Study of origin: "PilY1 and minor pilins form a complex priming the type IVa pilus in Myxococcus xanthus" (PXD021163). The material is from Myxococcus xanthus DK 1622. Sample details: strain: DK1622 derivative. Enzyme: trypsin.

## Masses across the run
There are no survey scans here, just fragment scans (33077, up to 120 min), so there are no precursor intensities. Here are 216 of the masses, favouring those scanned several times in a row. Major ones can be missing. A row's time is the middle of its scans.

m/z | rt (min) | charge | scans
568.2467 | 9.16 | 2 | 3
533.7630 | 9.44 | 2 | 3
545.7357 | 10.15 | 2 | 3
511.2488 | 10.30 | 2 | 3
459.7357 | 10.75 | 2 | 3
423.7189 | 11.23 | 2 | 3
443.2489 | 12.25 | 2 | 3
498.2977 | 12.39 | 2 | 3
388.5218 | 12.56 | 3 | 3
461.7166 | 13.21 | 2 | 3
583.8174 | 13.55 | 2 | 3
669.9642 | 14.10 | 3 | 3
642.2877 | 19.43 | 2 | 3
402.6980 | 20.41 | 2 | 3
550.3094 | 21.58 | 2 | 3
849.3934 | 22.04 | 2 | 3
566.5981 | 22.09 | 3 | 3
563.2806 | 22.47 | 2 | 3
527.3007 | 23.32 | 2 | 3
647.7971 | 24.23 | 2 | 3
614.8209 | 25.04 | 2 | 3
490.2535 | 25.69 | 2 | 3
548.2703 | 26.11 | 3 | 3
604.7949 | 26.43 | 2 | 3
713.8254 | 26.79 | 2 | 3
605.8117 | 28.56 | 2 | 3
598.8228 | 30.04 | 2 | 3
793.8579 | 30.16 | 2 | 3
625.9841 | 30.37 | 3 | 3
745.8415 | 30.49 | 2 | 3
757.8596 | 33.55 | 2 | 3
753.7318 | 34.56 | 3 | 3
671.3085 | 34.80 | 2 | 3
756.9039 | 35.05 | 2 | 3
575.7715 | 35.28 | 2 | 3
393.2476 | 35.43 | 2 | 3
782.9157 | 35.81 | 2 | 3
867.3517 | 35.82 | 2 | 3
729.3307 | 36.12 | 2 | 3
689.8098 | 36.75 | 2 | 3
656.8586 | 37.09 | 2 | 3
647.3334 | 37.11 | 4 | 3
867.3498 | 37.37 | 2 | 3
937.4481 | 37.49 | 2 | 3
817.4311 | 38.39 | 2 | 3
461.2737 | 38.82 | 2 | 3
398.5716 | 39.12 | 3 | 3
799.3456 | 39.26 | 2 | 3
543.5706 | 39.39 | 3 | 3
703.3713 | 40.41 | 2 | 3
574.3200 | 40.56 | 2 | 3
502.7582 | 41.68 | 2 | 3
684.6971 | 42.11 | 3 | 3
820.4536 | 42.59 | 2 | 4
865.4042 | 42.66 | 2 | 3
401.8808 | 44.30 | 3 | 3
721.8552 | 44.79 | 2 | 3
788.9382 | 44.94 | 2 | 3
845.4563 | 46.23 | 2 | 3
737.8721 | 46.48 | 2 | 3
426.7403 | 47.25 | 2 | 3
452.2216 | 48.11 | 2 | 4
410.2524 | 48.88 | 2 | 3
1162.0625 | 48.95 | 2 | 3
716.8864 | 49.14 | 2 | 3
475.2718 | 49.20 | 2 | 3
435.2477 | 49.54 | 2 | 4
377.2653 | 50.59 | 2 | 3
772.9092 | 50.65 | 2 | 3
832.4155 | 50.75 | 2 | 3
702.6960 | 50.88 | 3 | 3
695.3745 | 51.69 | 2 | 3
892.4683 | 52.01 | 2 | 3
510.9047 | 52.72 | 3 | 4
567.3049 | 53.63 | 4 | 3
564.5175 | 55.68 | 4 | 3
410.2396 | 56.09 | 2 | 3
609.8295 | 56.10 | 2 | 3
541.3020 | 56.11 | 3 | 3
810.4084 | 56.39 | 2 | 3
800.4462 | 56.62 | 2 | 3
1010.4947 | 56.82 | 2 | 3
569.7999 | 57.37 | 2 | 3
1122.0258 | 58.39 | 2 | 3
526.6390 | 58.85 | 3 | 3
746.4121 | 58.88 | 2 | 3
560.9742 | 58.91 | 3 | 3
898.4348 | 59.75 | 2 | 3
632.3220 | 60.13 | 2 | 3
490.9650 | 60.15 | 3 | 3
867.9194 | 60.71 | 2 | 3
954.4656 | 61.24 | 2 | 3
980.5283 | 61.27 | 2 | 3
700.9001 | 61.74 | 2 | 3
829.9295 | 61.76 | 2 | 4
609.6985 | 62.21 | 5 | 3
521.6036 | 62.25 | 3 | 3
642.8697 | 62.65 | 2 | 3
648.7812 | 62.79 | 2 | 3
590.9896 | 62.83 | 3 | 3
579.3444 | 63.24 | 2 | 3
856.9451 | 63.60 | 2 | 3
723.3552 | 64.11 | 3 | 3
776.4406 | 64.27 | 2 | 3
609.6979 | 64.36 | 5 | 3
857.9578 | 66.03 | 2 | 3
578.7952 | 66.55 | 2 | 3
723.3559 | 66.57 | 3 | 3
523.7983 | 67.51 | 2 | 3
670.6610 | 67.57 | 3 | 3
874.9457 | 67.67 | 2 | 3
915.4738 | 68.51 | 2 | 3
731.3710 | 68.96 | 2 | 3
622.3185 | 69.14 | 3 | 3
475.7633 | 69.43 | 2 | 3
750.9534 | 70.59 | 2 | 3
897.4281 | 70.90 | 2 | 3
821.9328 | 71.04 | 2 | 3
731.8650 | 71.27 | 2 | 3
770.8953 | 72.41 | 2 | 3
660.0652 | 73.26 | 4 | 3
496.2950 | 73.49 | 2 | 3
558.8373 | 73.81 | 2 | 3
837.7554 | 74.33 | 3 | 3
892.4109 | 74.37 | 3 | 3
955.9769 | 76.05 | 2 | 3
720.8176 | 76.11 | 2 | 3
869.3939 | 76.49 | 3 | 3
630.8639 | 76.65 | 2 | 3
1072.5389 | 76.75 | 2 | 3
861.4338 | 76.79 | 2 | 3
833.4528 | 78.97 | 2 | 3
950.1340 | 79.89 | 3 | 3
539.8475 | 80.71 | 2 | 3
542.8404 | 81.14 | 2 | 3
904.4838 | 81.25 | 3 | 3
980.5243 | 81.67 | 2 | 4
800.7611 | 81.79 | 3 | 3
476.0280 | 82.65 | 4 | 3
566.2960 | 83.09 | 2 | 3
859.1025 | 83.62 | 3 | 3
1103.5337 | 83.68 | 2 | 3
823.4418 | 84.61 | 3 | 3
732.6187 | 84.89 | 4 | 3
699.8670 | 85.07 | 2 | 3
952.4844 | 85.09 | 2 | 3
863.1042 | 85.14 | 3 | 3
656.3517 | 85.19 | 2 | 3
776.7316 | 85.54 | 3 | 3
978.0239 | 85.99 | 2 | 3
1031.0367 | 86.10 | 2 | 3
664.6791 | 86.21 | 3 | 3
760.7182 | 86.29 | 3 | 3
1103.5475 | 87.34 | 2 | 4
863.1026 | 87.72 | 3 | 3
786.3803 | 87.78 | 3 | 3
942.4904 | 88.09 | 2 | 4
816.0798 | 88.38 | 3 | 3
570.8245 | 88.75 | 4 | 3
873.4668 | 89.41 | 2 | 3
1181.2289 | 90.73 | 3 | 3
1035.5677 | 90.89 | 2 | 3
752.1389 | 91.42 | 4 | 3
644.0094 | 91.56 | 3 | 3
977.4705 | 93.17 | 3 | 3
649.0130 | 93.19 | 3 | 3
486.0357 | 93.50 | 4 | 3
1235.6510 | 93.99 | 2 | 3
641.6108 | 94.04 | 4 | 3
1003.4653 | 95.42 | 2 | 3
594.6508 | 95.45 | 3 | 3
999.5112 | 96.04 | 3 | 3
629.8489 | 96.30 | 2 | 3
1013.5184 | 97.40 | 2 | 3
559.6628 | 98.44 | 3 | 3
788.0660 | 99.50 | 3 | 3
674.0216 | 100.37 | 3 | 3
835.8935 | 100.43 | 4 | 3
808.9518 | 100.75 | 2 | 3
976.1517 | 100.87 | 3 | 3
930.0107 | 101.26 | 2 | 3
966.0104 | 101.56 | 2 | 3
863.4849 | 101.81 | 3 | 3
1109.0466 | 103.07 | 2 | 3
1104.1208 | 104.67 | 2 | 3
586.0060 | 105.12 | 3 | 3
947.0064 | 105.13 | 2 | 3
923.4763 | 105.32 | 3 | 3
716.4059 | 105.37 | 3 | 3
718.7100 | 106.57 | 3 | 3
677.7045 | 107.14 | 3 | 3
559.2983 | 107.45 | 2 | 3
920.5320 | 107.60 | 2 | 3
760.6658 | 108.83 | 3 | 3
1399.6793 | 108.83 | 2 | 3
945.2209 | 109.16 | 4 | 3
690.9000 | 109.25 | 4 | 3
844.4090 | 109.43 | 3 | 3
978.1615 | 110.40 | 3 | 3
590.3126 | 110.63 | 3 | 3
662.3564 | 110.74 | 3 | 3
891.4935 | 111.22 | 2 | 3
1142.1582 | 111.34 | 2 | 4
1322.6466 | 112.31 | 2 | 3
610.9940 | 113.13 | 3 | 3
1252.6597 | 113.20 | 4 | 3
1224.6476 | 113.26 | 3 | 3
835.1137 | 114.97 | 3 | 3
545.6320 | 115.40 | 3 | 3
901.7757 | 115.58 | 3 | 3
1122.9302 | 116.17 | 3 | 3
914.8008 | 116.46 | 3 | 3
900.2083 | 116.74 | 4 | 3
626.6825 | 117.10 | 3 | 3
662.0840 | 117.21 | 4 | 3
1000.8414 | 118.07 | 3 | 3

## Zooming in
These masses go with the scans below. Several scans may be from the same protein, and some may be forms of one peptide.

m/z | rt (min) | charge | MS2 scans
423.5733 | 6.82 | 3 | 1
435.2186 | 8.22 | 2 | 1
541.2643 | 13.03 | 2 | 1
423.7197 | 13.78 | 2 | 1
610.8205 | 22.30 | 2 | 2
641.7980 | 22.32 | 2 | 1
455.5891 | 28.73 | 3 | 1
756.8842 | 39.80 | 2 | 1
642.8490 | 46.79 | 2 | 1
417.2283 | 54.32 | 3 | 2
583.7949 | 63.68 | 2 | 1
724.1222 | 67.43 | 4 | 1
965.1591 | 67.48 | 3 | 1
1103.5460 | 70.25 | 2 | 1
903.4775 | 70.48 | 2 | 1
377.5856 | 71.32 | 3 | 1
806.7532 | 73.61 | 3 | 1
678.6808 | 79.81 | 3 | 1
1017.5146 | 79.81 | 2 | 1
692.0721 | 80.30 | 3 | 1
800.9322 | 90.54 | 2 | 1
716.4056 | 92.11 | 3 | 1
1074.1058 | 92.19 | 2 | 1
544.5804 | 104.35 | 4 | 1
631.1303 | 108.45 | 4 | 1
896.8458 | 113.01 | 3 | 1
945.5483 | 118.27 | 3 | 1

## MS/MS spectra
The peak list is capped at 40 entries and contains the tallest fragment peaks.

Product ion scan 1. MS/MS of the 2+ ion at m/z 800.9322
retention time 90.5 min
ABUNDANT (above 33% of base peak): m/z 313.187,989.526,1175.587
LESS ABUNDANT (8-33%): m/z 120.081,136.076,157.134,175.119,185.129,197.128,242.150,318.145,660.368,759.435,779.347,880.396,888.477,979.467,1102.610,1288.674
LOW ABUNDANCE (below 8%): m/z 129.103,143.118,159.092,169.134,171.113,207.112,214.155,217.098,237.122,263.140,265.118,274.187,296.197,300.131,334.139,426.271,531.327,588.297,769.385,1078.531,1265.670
Ion assignments: 157.134 = a2, 159.092 = Imm-W, 169.134 = int(PV-CO), 175.119 = y1, 185.129 = b2, 197.128 = int(PV), 214.155 = int(LQ-CO), 242.150 = int(LQ), 296.197 = int(PVV), 313.187 = b3, 426.271 = b4, 588.297 = y10++, 779.347 = y6, 880.396 = y7, 979.467 = y8, 1078.531 = y9, 1175.587 = y10, 1288.674 = y11
Best candidate: ALQLPVVTGTEWMR
How sure: secure

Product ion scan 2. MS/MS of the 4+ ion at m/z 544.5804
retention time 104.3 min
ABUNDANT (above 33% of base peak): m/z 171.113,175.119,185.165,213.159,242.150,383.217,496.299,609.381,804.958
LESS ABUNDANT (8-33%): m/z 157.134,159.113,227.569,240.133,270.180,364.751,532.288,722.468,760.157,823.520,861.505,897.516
Ion assignments: 171.113 = int(LG), 175.119 = y1, 185.165 = a2, 213.159 = b2, 242.150 = int(GIA), 270.180 = b3, 383.217 = y3, 496.299 = y4, 609.381 = y5, 722.468 = y6, 804.958 = y15++, 823.520 = y7, 861.505 = y16++
Best candidate: VLGIALSGGRDSLLTLLIAHR
How sure: secure

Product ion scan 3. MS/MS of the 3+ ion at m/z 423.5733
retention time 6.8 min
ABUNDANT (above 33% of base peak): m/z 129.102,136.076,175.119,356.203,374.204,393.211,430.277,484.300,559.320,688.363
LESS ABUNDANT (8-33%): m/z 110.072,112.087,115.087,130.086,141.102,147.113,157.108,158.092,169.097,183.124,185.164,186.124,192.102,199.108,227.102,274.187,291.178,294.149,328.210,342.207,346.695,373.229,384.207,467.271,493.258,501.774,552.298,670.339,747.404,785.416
Ion assignments: 112.087 = Imm-R-NH3, 157.108 = y1-H2O, 158.092 = y1-NH3, 175.119 = y1, 186.124 = int(GK), 199.108 = int(PE-CO), 227.102 = int(PE), 274.187 = y2, 291.178 = b6++, 328.210 = a4, 346.695 = b7-H2O++, 356.203 = b4, 384.207 = y7-H2O++, 393.211 = y7++, 430.277 = y4, 467.271 = b5-NH3, 484.300 = b5, 559.320 = y5, 688.363 = y6, 785.416 = y7
Best candidate: RAAGKPEEGVVR
How sure: secure

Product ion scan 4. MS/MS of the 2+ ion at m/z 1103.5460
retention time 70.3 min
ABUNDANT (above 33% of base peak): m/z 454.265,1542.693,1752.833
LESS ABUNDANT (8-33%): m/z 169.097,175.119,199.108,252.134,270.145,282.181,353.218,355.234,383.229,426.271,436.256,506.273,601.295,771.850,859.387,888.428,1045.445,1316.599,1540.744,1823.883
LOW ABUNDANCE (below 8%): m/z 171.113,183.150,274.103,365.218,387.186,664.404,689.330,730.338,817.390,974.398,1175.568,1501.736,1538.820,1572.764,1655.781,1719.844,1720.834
Ion assignments: 169.097 = int(PA), 171.113 = a2, 175.119 = y1, 199.108 = b2, 252.134 = b3-H2O, 270.145 = b3, 282.181 = int(PAL), 353.218 = int(PALA), 355.234 = a4, 365.218 = b4-H2O, 383.229 = b4, 426.271 = a5, 436.256 = b5-H2O, 454.265 = b5, 601.295 = y5, 664.404 = b7, 730.338 = y6, 771.850 = y14++, 859.387 = y7, 1045.445 = y9, 1316.599 = y12, 1542.693 = y14, 1655.781 = y15, 1752.833 = y16, 1823.883 = y17
Best candidate: TPALAPLPESALADEEPEEAR
How sure: secure

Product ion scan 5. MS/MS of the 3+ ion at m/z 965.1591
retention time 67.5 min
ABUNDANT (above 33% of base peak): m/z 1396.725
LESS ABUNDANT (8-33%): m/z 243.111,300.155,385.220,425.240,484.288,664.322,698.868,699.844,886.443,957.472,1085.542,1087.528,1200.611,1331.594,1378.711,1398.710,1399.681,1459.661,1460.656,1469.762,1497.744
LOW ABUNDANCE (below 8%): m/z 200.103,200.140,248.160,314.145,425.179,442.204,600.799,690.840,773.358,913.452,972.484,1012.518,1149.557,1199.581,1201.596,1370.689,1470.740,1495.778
Ion assignments: 200.103 = int(AQ), 243.111 = int(QGG), 248.160 = y2, 314.145 = int(AQGG), 385.220 = y3, 425.240 = int(PVLD), 484.288 = y4, 600.799 = y10++, 664.322 = b12++, 690.840 = b13-H2O++, 698.868 = y12++, 699.844 = b13++, 773.358 = b6, 886.443 = b7, 957.472 = b8, 972.484 = y8, 1085.542 = b9, 1087.528 = y9, 1199.581 = b11, 1200.611 = y10, 1378.711 = y12-H2O, 1396.725 = y12, 1495.778 = y13, 1497.744 = b14
Best candidate: VDRESWLAQGGQAVPVLDC(cam)TQVVHTK
How sure: secure

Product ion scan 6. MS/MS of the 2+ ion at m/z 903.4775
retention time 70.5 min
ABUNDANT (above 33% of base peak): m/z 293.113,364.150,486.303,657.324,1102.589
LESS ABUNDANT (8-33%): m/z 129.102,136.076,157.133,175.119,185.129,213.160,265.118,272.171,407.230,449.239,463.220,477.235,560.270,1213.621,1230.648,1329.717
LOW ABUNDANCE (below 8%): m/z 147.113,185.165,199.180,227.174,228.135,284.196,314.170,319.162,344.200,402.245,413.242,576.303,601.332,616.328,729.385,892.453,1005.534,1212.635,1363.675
Ion assignments: 136.076 = Imm-Y, 157.133 = int(AI-CO), 175.119 = y1, 185.129 = int(AI), 185.165 = int(IV-CO), 213.160 = int(IV), 228.135 = int(VQ), 265.118 = a2, 284.196 = int(AIV), 293.113 = b2, 314.170 = int(EAI), 364.150 = b3, 413.242 = int(EAIV), 449.239 = a4, 477.235 = b4, 486.303 = y4, 576.303 = b5, 601.332 = y5, 729.385 = y6, 892.453 = y7, 1005.534 = y8, 1102.589 = y9, 1212.635 = y10-H2O, 1213.621 = y10-NH3, 1230.648 = y10, 1329.717 = y11
Best candidate: YEAIVQPLYQDPITR
How sure: secure

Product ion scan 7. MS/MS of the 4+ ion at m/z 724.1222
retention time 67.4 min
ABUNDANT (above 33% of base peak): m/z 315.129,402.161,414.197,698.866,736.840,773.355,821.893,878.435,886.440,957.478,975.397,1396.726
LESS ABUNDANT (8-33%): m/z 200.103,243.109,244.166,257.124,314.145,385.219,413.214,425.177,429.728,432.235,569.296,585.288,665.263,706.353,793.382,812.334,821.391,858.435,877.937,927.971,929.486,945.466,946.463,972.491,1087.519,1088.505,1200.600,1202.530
The same neutral mass as scan 5, in a different charge state and at about the same time. Recurring here: that scan's b7, b8, y3, y8, y9, y10, y12 and y12++.
Ion assignments: 243.109 = int(QGG), 257.124 = int(AQG), 314.145 = int(AQGG), 385.219 = y3, 698.866 = y12++, 773.355 = b6, 886.440 = b7, 929.486 = a8, 957.478 = b8, 972.491 = y8, 1087.519 = y9, 1200.600 = y10, 1396.726 = y12
Best candidate: VDRESWLAQGGQAVPVLDC(cam)TQVVHTK
How sure: probable
Likely co-fragmented peptide: DAQVLGLSTDSEFVHHAWR, charge 3, m/z 723.36; its peaks: 315.129 = b3, 414.197 = b4, 432.235 = y3, 569.296 = y4, 706.353 = y5

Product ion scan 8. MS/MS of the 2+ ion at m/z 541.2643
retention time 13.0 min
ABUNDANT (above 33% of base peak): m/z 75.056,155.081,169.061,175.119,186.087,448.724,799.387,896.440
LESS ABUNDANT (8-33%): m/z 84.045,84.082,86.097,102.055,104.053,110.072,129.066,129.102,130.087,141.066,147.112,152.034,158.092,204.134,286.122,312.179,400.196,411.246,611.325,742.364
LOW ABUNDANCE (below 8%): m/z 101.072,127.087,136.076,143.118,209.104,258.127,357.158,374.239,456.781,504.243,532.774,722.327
Ion assignments: 84.045 = Imm-E-H2O, 101.072 = Imm-Q, 102.055 = Imm-E, 104.053 = Imm-M, 110.072 = Imm-H, 127.087 = int(PG-CO), 155.081 = int(PG), 158.092 = a2, 169.061 = b2-NH3, 175.119 = y1, 186.087 = b2, 286.122 = int(PGM), 312.179 = y2, 357.158 = int(PGMA), 400.196 = y7++, 411.246 = y3, 448.724 = y8++, 504.243 = y9-NH3++, 611.325 = y5, 742.364 = y6, 799.387 = y7, 896.440 = y8
Best candidate: GQPGMAEVHR
How sure: secure

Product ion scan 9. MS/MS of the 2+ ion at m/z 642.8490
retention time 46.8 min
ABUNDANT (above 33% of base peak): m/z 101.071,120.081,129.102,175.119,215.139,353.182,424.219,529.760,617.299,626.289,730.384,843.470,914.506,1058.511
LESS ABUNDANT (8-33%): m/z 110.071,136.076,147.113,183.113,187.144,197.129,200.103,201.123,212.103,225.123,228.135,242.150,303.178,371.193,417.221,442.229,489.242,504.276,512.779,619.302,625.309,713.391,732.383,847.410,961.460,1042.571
Ion assignments: 101.071 = Imm-Q, 175.119 = y1, 200.103 = int(QA), 215.139 = a2, 225.123 = b2-H2O, 242.150 = int(LQ), 353.182 = b3-H2O, 371.193 = b3, 424.219 = b4-H2O, 442.229 = b4, 489.242 = y4, 512.779 = y9-H2O++, 617.299 = y5, 730.384 = y6, 843.470 = y7, 914.506 = y8, 1042.571 = y9
Best candidate: ELQAILQENAR
How sure: secure

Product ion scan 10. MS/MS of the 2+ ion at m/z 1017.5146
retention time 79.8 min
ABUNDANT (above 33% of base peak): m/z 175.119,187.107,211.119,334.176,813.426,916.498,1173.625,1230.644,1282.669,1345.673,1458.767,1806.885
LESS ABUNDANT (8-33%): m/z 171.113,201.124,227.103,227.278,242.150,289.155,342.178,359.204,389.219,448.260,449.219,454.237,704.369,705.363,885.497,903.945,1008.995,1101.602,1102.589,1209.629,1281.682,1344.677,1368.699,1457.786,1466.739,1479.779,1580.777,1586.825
Ion assignments: 175.119 = y1, 211.119 = b2-NH3, 342.178 = y3-NH3, 359.204 = y3, 454.237 = b4, 903.945 = y16++, 1008.995 = precursor-NH3++, 1466.739 = y13, 1580.777 = y14, 1806.885 = y16
Best candidate: ARPENPGSLIQAFYMPSR
How sure: probable

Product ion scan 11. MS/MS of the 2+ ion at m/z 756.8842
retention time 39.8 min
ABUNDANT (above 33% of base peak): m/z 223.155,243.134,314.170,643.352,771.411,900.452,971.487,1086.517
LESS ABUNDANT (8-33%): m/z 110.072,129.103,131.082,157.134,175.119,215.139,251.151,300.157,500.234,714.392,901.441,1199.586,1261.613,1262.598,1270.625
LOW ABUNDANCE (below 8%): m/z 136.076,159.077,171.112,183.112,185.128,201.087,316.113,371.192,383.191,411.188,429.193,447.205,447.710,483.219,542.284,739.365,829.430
Ion assignments: 157.134 = int(AL-CO), 171.112 = int(VA), 175.119 = y1, 185.128 = int(AL), 201.087 = int(EA), 215.139 = a2, 243.134 = b2, 300.157 = int(ALD), 314.170 = b3, 316.113 = int(DAE), 371.192 = int(ALDA), 542.284 = b5, 643.352 = y7, 714.392 = y8, 771.411 = y9, 900.452 = y10, 971.487 = y11, 1086.517 = y12, 1270.625 = y14
Best candidate: LEALDAEGAPGGSVAR
How sure: secure

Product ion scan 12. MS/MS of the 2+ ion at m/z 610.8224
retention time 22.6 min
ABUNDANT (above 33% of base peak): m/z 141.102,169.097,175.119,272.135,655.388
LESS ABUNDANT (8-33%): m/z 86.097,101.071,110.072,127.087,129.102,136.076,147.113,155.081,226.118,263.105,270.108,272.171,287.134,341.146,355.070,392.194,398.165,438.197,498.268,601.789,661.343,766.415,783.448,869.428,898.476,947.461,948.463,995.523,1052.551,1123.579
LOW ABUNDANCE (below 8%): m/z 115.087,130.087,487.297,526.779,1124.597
Ion assignments: 101.071 = Imm-Q, 127.087 = int(GP-CO), 141.102 = a2, 155.081 = int(GP), 169.097 = b2, 175.119 = y1, 226.118 = b3, 270.108 = int(GPD), 341.146 = int(PDQ), 398.165 = int(GPDQ), 438.197 = b5, 487.297 = y5, 498.268 = y10++, 526.779 = y11++, 655.388 = y7, 766.415 = y8-NH3, 783.448 = y8, 898.476 = y9, 947.461 = b11, 995.523 = y10, 1052.551 = y11, 1123.579 = y12
Best candidate: PAGPDQPAGVGVR
How sure: secure

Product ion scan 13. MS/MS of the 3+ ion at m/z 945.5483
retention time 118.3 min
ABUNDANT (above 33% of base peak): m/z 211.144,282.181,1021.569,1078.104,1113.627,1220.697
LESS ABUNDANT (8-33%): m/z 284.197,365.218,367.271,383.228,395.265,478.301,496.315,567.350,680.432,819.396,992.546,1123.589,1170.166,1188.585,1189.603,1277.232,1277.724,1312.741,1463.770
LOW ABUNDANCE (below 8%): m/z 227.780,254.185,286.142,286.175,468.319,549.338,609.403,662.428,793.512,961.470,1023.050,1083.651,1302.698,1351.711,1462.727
Ion assignments: 211.144 = b2, 254.185 = a3, 282.181 = b3, 286.175 = int(AIT), 367.271 = a4, 383.228 = int(PAIT), 395.265 = b4, 468.319 = a5, 478.301 = b5-H2O, 496.315 = b5, 567.350 = int(PAITLA), 609.403 = b6, 662.428 = b7-H2O, 680.432 = b7, 793.512 = b8, 992.546 = y9, 1021.569 = y19++, 1078.104 = y20++, 1113.627 = y21++, 1123.589 = y10, 1170.166 = y22++, 1220.697 = y23++, 1277.232 = y24++, 1277.724 = y24++ 13C, 1312.741 = y25++
Best candidate: LPAITLALPERPVLGGIMGGLSVQYLR
How sure: probable

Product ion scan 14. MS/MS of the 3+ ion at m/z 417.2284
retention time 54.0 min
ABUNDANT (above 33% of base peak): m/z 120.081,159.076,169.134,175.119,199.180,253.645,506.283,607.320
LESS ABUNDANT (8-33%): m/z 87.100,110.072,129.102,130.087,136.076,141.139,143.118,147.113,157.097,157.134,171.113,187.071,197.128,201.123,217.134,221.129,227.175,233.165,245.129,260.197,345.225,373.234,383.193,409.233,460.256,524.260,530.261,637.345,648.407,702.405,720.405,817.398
Ion assignments: 110.072 = Imm-H, 120.081 = Imm-F, 159.076 = a2, 169.134 = int(PV-CO), 175.119 = y1, 187.071 = b2, 197.128 = int(PV), 245.129 = y4-NH3++, 253.645 = y4++, 383.193 = b4-H2O, 409.233 = y3, 506.283 = y4, 530.261 = b5-H2O, 702.405 = y6
Best candidate: DALTFPVPPHR
How sure: secure

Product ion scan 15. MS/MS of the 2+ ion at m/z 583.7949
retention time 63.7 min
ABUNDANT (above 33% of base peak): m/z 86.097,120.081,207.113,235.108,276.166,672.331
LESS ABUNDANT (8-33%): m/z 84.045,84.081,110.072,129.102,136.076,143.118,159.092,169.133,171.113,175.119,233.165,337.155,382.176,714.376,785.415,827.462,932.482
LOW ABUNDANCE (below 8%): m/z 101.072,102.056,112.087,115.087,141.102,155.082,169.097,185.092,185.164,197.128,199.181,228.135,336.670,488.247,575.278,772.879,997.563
Ion assignments: 86.097 = Imm-L/I, 112.087 = Imm-R-NH3, 120.081 = Imm-F, 175.119 = y1, 185.092 = int(PS), 207.113 = a2, 235.108 = b2, 276.166 = y2, 336.670 = y6++, 382.176 = b3, 488.247 = y4, 575.278 = y5, 672.331 = y6, 785.415 = y7, 932.482 = y8
Best candidate: SFFLPSPDTR
How sure: secure

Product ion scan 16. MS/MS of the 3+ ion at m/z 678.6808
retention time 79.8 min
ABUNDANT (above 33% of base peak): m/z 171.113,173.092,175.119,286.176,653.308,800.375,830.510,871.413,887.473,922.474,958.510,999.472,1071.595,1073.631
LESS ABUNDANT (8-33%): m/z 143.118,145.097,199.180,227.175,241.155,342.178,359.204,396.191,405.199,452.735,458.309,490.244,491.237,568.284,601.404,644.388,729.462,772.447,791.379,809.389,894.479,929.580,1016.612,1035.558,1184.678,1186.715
Ion assignments: 175.119 = y1, 199.180 = int(LI-CO), 227.175 = int(LI), 342.178 = y3-NH3, 359.204 = y3, 396.191 = b8-H2O++, 405.199 = b8++, 452.735 = b9-H2O++, 490.244 = y4, 491.237 = y8-H2O++, 568.284 = b5, 653.308 = y5, 791.379 = b8-H2O, 800.375 = y6, 809.389 = b8, 871.413 = y7, 894.479 = a9, 922.474 = b9, 999.472 = y8, 1035.558 = b10
Best candidate: ARPENPGSLIQAFYMPSR
How sure: secure
Likely co-fragmented peptide: TALLADQWALVR, charge 2, m/z 678.89; its peaks: 173.092 = b2, 286.176 = b3, 458.309 = y4, 644.388 = y5, 772.447 = y6, 887.473 = y7, 958.510 = y8, 1071.595 = y9, 1184.678 = y10

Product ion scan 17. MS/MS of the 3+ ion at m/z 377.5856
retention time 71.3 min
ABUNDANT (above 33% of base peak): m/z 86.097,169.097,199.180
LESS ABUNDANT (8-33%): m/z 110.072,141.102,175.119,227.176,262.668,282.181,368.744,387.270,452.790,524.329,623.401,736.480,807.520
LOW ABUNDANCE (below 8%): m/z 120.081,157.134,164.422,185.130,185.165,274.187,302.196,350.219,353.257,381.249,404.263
Ion assignments: 86.097 = Imm-L/I, 110.072 = Imm-H, 141.102 = int(PA-CO), 157.134 = int(AL-CO), 169.097 = int(PA), 175.119 = y1, 185.130 = int(AL), 199.180 = a2, 227.176 = b2, 262.668 = y4++, 274.187 = y2, 282.181 = int(LPA), 302.196 = y8+++, 350.219 = int(LVH), 368.744 = y6++, 381.249 = int(PALV), 387.270 = y3, 404.263 = y7++, 452.790 = y8++, 524.329 = y4, 623.401 = y5, 736.480 = y6, 807.520 = y7
Best candidate: LLPALVHLVR
How sure: secure

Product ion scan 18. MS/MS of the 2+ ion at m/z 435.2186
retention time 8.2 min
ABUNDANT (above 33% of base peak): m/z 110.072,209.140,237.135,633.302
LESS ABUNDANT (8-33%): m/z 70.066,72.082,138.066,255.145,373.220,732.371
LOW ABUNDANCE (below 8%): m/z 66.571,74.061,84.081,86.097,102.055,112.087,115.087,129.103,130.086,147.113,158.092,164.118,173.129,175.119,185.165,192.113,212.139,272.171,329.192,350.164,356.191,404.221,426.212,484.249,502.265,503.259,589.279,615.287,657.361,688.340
Ion assignments: 70.066 = Imm-P, 72.082 = Imm-V, 74.061 = Imm-T, 102.055 = Imm-E, 110.072 = Imm-H, 112.087 = Imm-R-NH3, 158.092 = y1-NH3, 175.119 = y1, 209.140 = a2, 237.135 = b2, 255.145 = y2-NH3, 272.171 = y2, 350.164 = b3-H2O, 356.191 = y3-NH3, 373.220 = y3, 426.212 = precursor-H2O++, 484.249 = y4-H2O, 502.265 = y4, 615.287 = y5-H2O, 633.302 = y5, 732.371 = y6
Best candidate: HVMETPR
How sure: secure

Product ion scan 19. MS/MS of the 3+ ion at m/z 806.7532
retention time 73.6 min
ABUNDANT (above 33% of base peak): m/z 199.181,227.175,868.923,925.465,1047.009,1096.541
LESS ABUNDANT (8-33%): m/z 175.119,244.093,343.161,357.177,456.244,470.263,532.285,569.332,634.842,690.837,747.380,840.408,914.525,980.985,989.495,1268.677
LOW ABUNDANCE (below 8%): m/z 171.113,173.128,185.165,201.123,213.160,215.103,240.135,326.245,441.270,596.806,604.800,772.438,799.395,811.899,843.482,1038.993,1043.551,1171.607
Ion assignments: 171.113 = int(LG), 175.119 = y1, 185.165 = int(IV-CO), 199.181 = a2, 213.160 = int(IV), 215.103 = int(VD), 227.175 = b2, 244.093 = int(DQ), 326.245 = b3, 343.161 = int(VDQ), 357.177 = int(DQL), 441.270 = b4, 456.244 = int(IVDQ), 532.285 = y10++, 569.332 = b5, 596.806 = y11++, 690.837 = y13++, 747.380 = y14++, 811.899 = y15++, 840.408 = y16++, 868.923 = y17++, 925.465 = y18++, 980.985 = y19-NH3++, 989.495 = y19++, 1047.009 = y20++, 1096.541 = y21++
Best candidate: IIVDQLGGELGMETRPGAGTTFR
How sure: secure

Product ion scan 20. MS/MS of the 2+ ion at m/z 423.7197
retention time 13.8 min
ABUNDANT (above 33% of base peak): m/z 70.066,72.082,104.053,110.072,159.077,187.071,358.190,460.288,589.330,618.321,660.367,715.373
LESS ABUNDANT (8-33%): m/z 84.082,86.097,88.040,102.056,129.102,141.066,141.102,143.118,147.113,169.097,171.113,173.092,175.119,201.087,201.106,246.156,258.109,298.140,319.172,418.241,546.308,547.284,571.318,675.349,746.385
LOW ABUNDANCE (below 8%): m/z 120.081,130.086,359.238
Ion assignments: 86.097 = Imm-L/I, 88.040 = a1, 102.056 = Imm-E, 159.077 = a2, 175.119 = y1, 187.071 = b2, 246.156 = y2, 258.109 = b3, 359.238 = y3, 460.288 = y4, 571.318 = y5-H2O, 589.330 = y5, 660.367 = y6
Best candidate: DAAETIAR
How sure: favoured
Competing matches: DAAETLAR - outside chance
These differ only by I and L, which have the same mass.
Likely co-fragmented peptide: MPAEVGSR, charge 2, m/z 423.71; its peaks: 319.172 = y3, 418.241 = y4, 547.284 = y5, 618.321 = y6, 715.373 = y7

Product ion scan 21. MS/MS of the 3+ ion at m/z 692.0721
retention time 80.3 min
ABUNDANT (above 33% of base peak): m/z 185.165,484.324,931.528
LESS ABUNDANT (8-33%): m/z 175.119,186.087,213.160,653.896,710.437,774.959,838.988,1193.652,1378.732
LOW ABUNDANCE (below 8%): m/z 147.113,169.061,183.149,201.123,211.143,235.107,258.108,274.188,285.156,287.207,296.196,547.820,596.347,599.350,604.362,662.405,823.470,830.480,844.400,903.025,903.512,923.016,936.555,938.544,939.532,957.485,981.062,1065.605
Ion assignments: 175.119 = y1, 183.149 = int(PL-CO), 185.165 = a2, 186.087 = int(GQ), 211.143 = int(PL), 213.160 = b2, 258.108 = int(QE), 274.188 = y2, 285.156 = int(VGQ), 484.324 = y4, 547.820 = y9++, 599.350 = y5, 604.362 = y10++, 653.896 = y11++, 710.437 = y12++, 774.959 = y13++, 823.470 = y7-H2O, 830.480 = y14-NH3++, 838.988 = y14++, 903.025 = y15++, 923.016 = y16-NH3++, 931.528 = y16++, 981.062 = y17++
Best candidate: LVGQQEIVLRPLEDPLVR
How sure: secure

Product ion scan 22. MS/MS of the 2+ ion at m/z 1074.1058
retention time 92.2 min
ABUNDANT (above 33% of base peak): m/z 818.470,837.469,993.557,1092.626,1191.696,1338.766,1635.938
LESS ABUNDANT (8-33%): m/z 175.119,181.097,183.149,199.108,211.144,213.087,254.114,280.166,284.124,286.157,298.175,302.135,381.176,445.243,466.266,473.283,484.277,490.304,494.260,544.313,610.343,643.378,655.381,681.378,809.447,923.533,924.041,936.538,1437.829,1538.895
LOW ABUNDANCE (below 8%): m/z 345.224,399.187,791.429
Ion assignments: 175.119 = y1, 181.097 = int(PT-H2O), 183.149 = int(PL-CO), 199.108 = int(PT), 211.144 = int(PL), 213.087 = b2-H2O, 280.166 = int(PTV-H2O), 284.124 = b3-H2O, 298.175 = int(PTV), 302.135 = b3, 345.224 = y3, 381.176 = b4-H2O, 399.187 = b4, 445.243 = int(PTVF), 473.283 = y4, 494.260 = b5-H2O, 544.313 = int(PTVFV), 610.343 = y5, 643.378 = int(PTVFVV), 655.381 = int(PLPTVF), 681.378 = y6, 791.429 = b8-H2O, 809.447 = b8, 818.470 = y16++, 837.469 = y8, 923.533 = y18++, 924.041 = y18++ 13C, 936.538 = y9, 993.557 = y10, 1092.626 = y11, 1191.696 = y12, 1338.766 = y13, 1437.829 = y14, 1635.938 = y16
Best candidate: ETAPLPTVFVVGVGVAHQGLR
How sure: secure

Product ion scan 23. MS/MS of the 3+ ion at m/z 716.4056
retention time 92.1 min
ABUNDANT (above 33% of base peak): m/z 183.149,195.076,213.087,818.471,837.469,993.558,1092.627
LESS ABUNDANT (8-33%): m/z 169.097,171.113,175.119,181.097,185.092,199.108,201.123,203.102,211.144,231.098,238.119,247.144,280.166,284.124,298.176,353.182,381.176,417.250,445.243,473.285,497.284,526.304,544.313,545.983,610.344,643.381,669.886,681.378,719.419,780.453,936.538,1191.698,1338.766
Same neutral mass as scan 22, in a different charge state and at about the same time. Recurring here: that scan's y6, y8, y9, y10, y11, y12, y13 and y16++.
Ion assignments: 169.097 = int(AP), 171.113 = int(VA), 175.119 = y1, 181.097 = int(PT-H2O), 183.149 = int(PL-CO), 199.108 = int(PT), 201.123 = int(TV), 203.102 = a2, 211.144 = int(PL), 213.087 = b2-H2O, 231.098 = b2, 247.144 = int(VF), 280.166 = int(PTV-H2O), 284.124 = b3-H2O, 298.176 = int(PTV), 381.176 = b4-H2O, 445.243 = int(PTVF), 473.285 = y4, 497.284 = y10++, 544.313 = int(PTVFV), 610.344 = y5, 643.381 = int(PTVFVV), 669.886 = y13++, 681.378 = y6, 719.419 = y14++, 780.453 = y7, 818.471 = y16++, 837.469 = y8, 936.538 = y9, 993.558 = y10, 1092.627 = y11, 1191.698 = y12, 1338.766 = y13
Best candidate: ETAPLPTVFVVGVGVAHQGLR
How sure: secure

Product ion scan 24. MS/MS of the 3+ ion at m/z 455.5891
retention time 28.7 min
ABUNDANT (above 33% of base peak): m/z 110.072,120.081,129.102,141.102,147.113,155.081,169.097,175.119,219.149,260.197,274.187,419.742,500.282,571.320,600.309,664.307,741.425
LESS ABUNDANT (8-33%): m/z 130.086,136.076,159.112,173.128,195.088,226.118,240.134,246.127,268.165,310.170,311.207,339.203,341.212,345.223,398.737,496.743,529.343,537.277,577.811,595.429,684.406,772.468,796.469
Ion assignments: 129.102 = y1-H2O, 130.086 = y1-NH3, 147.113 = y1, 260.197 = y2, 398.737 = y7++, 577.811 = y11++, 796.469 = y7
Best candidate: IPAATDPARPDLK
How sure: probable

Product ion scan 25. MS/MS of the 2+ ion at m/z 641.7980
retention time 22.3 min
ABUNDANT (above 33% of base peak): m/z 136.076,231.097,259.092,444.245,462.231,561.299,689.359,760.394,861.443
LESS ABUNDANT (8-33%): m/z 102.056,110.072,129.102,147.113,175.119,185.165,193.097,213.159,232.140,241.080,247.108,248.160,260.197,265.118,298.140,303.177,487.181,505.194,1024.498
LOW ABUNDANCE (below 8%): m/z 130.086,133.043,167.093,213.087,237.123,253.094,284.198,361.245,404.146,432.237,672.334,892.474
Ion assignments: 102.056 = a1, 136.076 = Imm-Y, 175.119 = y1, 231.097 = a2, 232.140 = y2, 237.123 = int(YT-CO), 241.080 = b2-H2O, 247.108 = int(YT-H2O), 259.092 = b2, 265.118 = int(YT), 404.146 = b3-H2O, 462.231 = y4, 505.194 = b4-H2O, 561.299 = y5, 672.334 = y6-NH3, 689.359 = y6, 760.394 = y7, 861.443 = y8, 1024.498 = y9
Best candidate: EEYTAQVTEGR
How sure: secure

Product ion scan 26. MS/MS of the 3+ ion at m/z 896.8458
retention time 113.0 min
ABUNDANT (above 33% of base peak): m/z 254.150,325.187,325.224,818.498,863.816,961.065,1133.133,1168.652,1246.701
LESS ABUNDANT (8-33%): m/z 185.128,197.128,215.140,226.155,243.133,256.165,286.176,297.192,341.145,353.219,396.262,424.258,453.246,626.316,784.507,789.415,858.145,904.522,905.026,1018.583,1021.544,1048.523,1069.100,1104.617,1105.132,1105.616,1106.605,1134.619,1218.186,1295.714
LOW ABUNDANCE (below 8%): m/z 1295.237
Ion assignments: 185.128 = int(LA), 197.128 = b2, 215.140 = int(TL), 226.155 = a3, 254.150 = b3, 256.165 = int(LAA), 325.187 = int(PGVA), 325.224 = a4, 353.219 = b4, 396.262 = a5, 424.258 = b5, 453.246 = int(PGVAGA), 784.507 = y8, 789.415 = b17++, 818.498 = y16++, 863.816 = y27+++, 904.522 = y18++, 905.026 = y18++ 13C, 961.065 = y19++, 1018.583 = y20++, 1069.100 = y21++, 1104.617 = y22++, 1133.133 = y23++, 1168.652 = y24++, 1218.186 = y25++, 1246.701 = y26++, 1295.237 = y27++
Best candidate: VPGVAGATDLGDGRPTLVLDLAALGLAR
How sure: probable

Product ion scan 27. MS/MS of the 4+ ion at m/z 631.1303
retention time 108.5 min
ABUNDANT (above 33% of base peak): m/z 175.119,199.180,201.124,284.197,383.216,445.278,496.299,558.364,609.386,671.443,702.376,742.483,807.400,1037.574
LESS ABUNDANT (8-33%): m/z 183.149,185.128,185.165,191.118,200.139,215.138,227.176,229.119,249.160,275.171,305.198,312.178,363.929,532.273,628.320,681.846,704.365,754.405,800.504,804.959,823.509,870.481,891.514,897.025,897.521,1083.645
Against scan 2, the neutral mass is about 346.20 Da heavier. Recurring here: that scan's y1, y3, y4, y5, y7 and y15++.
Ion assignments: 175.119 = y1, 191.118 = a2, 284.197 = int(LGI), 305.198 = y5++, 312.178 = y2, 383.216 = y3, 496.299 = y4, 609.386 = y5, 800.504 = b8, 804.959 = y15++, 823.509 = y7, 891.514 = b18-H2O++, 897.025 = y17++
Best candidate: AFKVLGIALSGGRDSLLTLLIAHR
How sure: probable

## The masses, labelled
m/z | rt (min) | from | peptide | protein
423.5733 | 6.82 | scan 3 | RAAGKPEEGVVR | histidine kinase (Q1CWZ4)
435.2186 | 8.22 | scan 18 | HVMETPR | nadE
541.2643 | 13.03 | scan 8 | GQPGMAEVHR | nadE
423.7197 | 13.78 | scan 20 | DAAETIAR (I or L uncertain) | nadE
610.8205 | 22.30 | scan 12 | PAGPDQPAGVGVR | Response regulator (Q1DDC6)
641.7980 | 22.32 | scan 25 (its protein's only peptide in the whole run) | EEYTAQVTEGR | ABC transporter, periplasmic substrate-binding protein (Q1CYE4) (rests on one peptide)
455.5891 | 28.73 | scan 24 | IPAATDPARPDLK | Organic solvent tolerance protein (Q1D8U8)
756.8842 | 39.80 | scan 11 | LEALDAEGAPGGSVAR | histidine kinase (Q1CWZ4)
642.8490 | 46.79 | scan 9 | ELQAILQENAR | histidine kinase (Q1CWZ4)
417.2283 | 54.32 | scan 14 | DALTFPVPPHR | nadE
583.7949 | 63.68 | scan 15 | SFFLPSPDTR | nadE
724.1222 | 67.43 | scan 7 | VDRESWLAQGGQAVPVLDC(cam)TQVVHTK | nadE
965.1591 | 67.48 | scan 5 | VDRESWLAQGGQAVPVLDC(cam)TQVVHTK | nadE
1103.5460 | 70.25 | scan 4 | TPALAPLPESALADEEPEEAR | histidine kinase (Q1CWZ4)
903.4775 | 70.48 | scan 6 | YEAIVQPLYQDPITR | Organic solvent tolerance protein (Q1D8U8)
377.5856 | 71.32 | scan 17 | LLPALVHLVR | histidine kinase (Q1CWZ4)
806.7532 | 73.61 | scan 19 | IIVDQLGGELGMETRPGAGTTFR | histidine kinase (Q1CWZ4)
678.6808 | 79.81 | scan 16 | ARPENPGSLIQAFYMPSR | nadE
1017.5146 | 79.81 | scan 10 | ARPENPGSLIQAFYMPSR | nadE
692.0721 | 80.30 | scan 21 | LVGQQEIVLRPLEDPLVR | histidine kinase (Q1CWZ4)
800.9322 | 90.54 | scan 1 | ALQLPVVTGTEWMR | nadE
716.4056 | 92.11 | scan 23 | ETAPLPTVFVVGVGVAHQGLR | nadE
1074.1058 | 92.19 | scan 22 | ETAPLPTVFVVGVGVAHQGLR | nadE
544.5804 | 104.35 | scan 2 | VLGIALSGGRDSLLTLLIAHR | nadE
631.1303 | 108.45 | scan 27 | AFKVLGIALSGGRDSLLTLLIAHR | nadE
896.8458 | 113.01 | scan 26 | VPGVAGATDLGDGRPTLVLDLAALGLAR | histidine kinase (Q1CWZ4)
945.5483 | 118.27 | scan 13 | LPAITLALPERPVLGGIMGGLSVQYLR | Organic solvent tolerance protein (Q1D8U8)

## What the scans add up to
- Scans 1, 2, 5, 7, 8, 10, 14, 15, 16, 18, 20, 22, 23 and 27: 11 peptides of Glutamine-dependent NAD(+) synthetase (nadE, Q1CXA5). These scans cover residues 75-95, 131-140, 239-245, 272-297, 299-319, 347-370, 375-392, 400-407 and 615-628 of its 630 residues.
- Scans 3, 4, 9, 11, 17, 19, 21 and 26: 8 peptides of histidine kinase (MXAN_6964, Q1CWZ4). These scans cover residues 124-139, 256-276, 322-332, 390-399, 413-424, 497-519 and 619-664 of its 683 residues.
- Scans 6, 13 and 24: 3 peptides of Organic solvent tolerance protein (MXAN_2708, Q1D8U8). These scans cover residues 425-437, 445-471 and 810-824 of its 878 residues.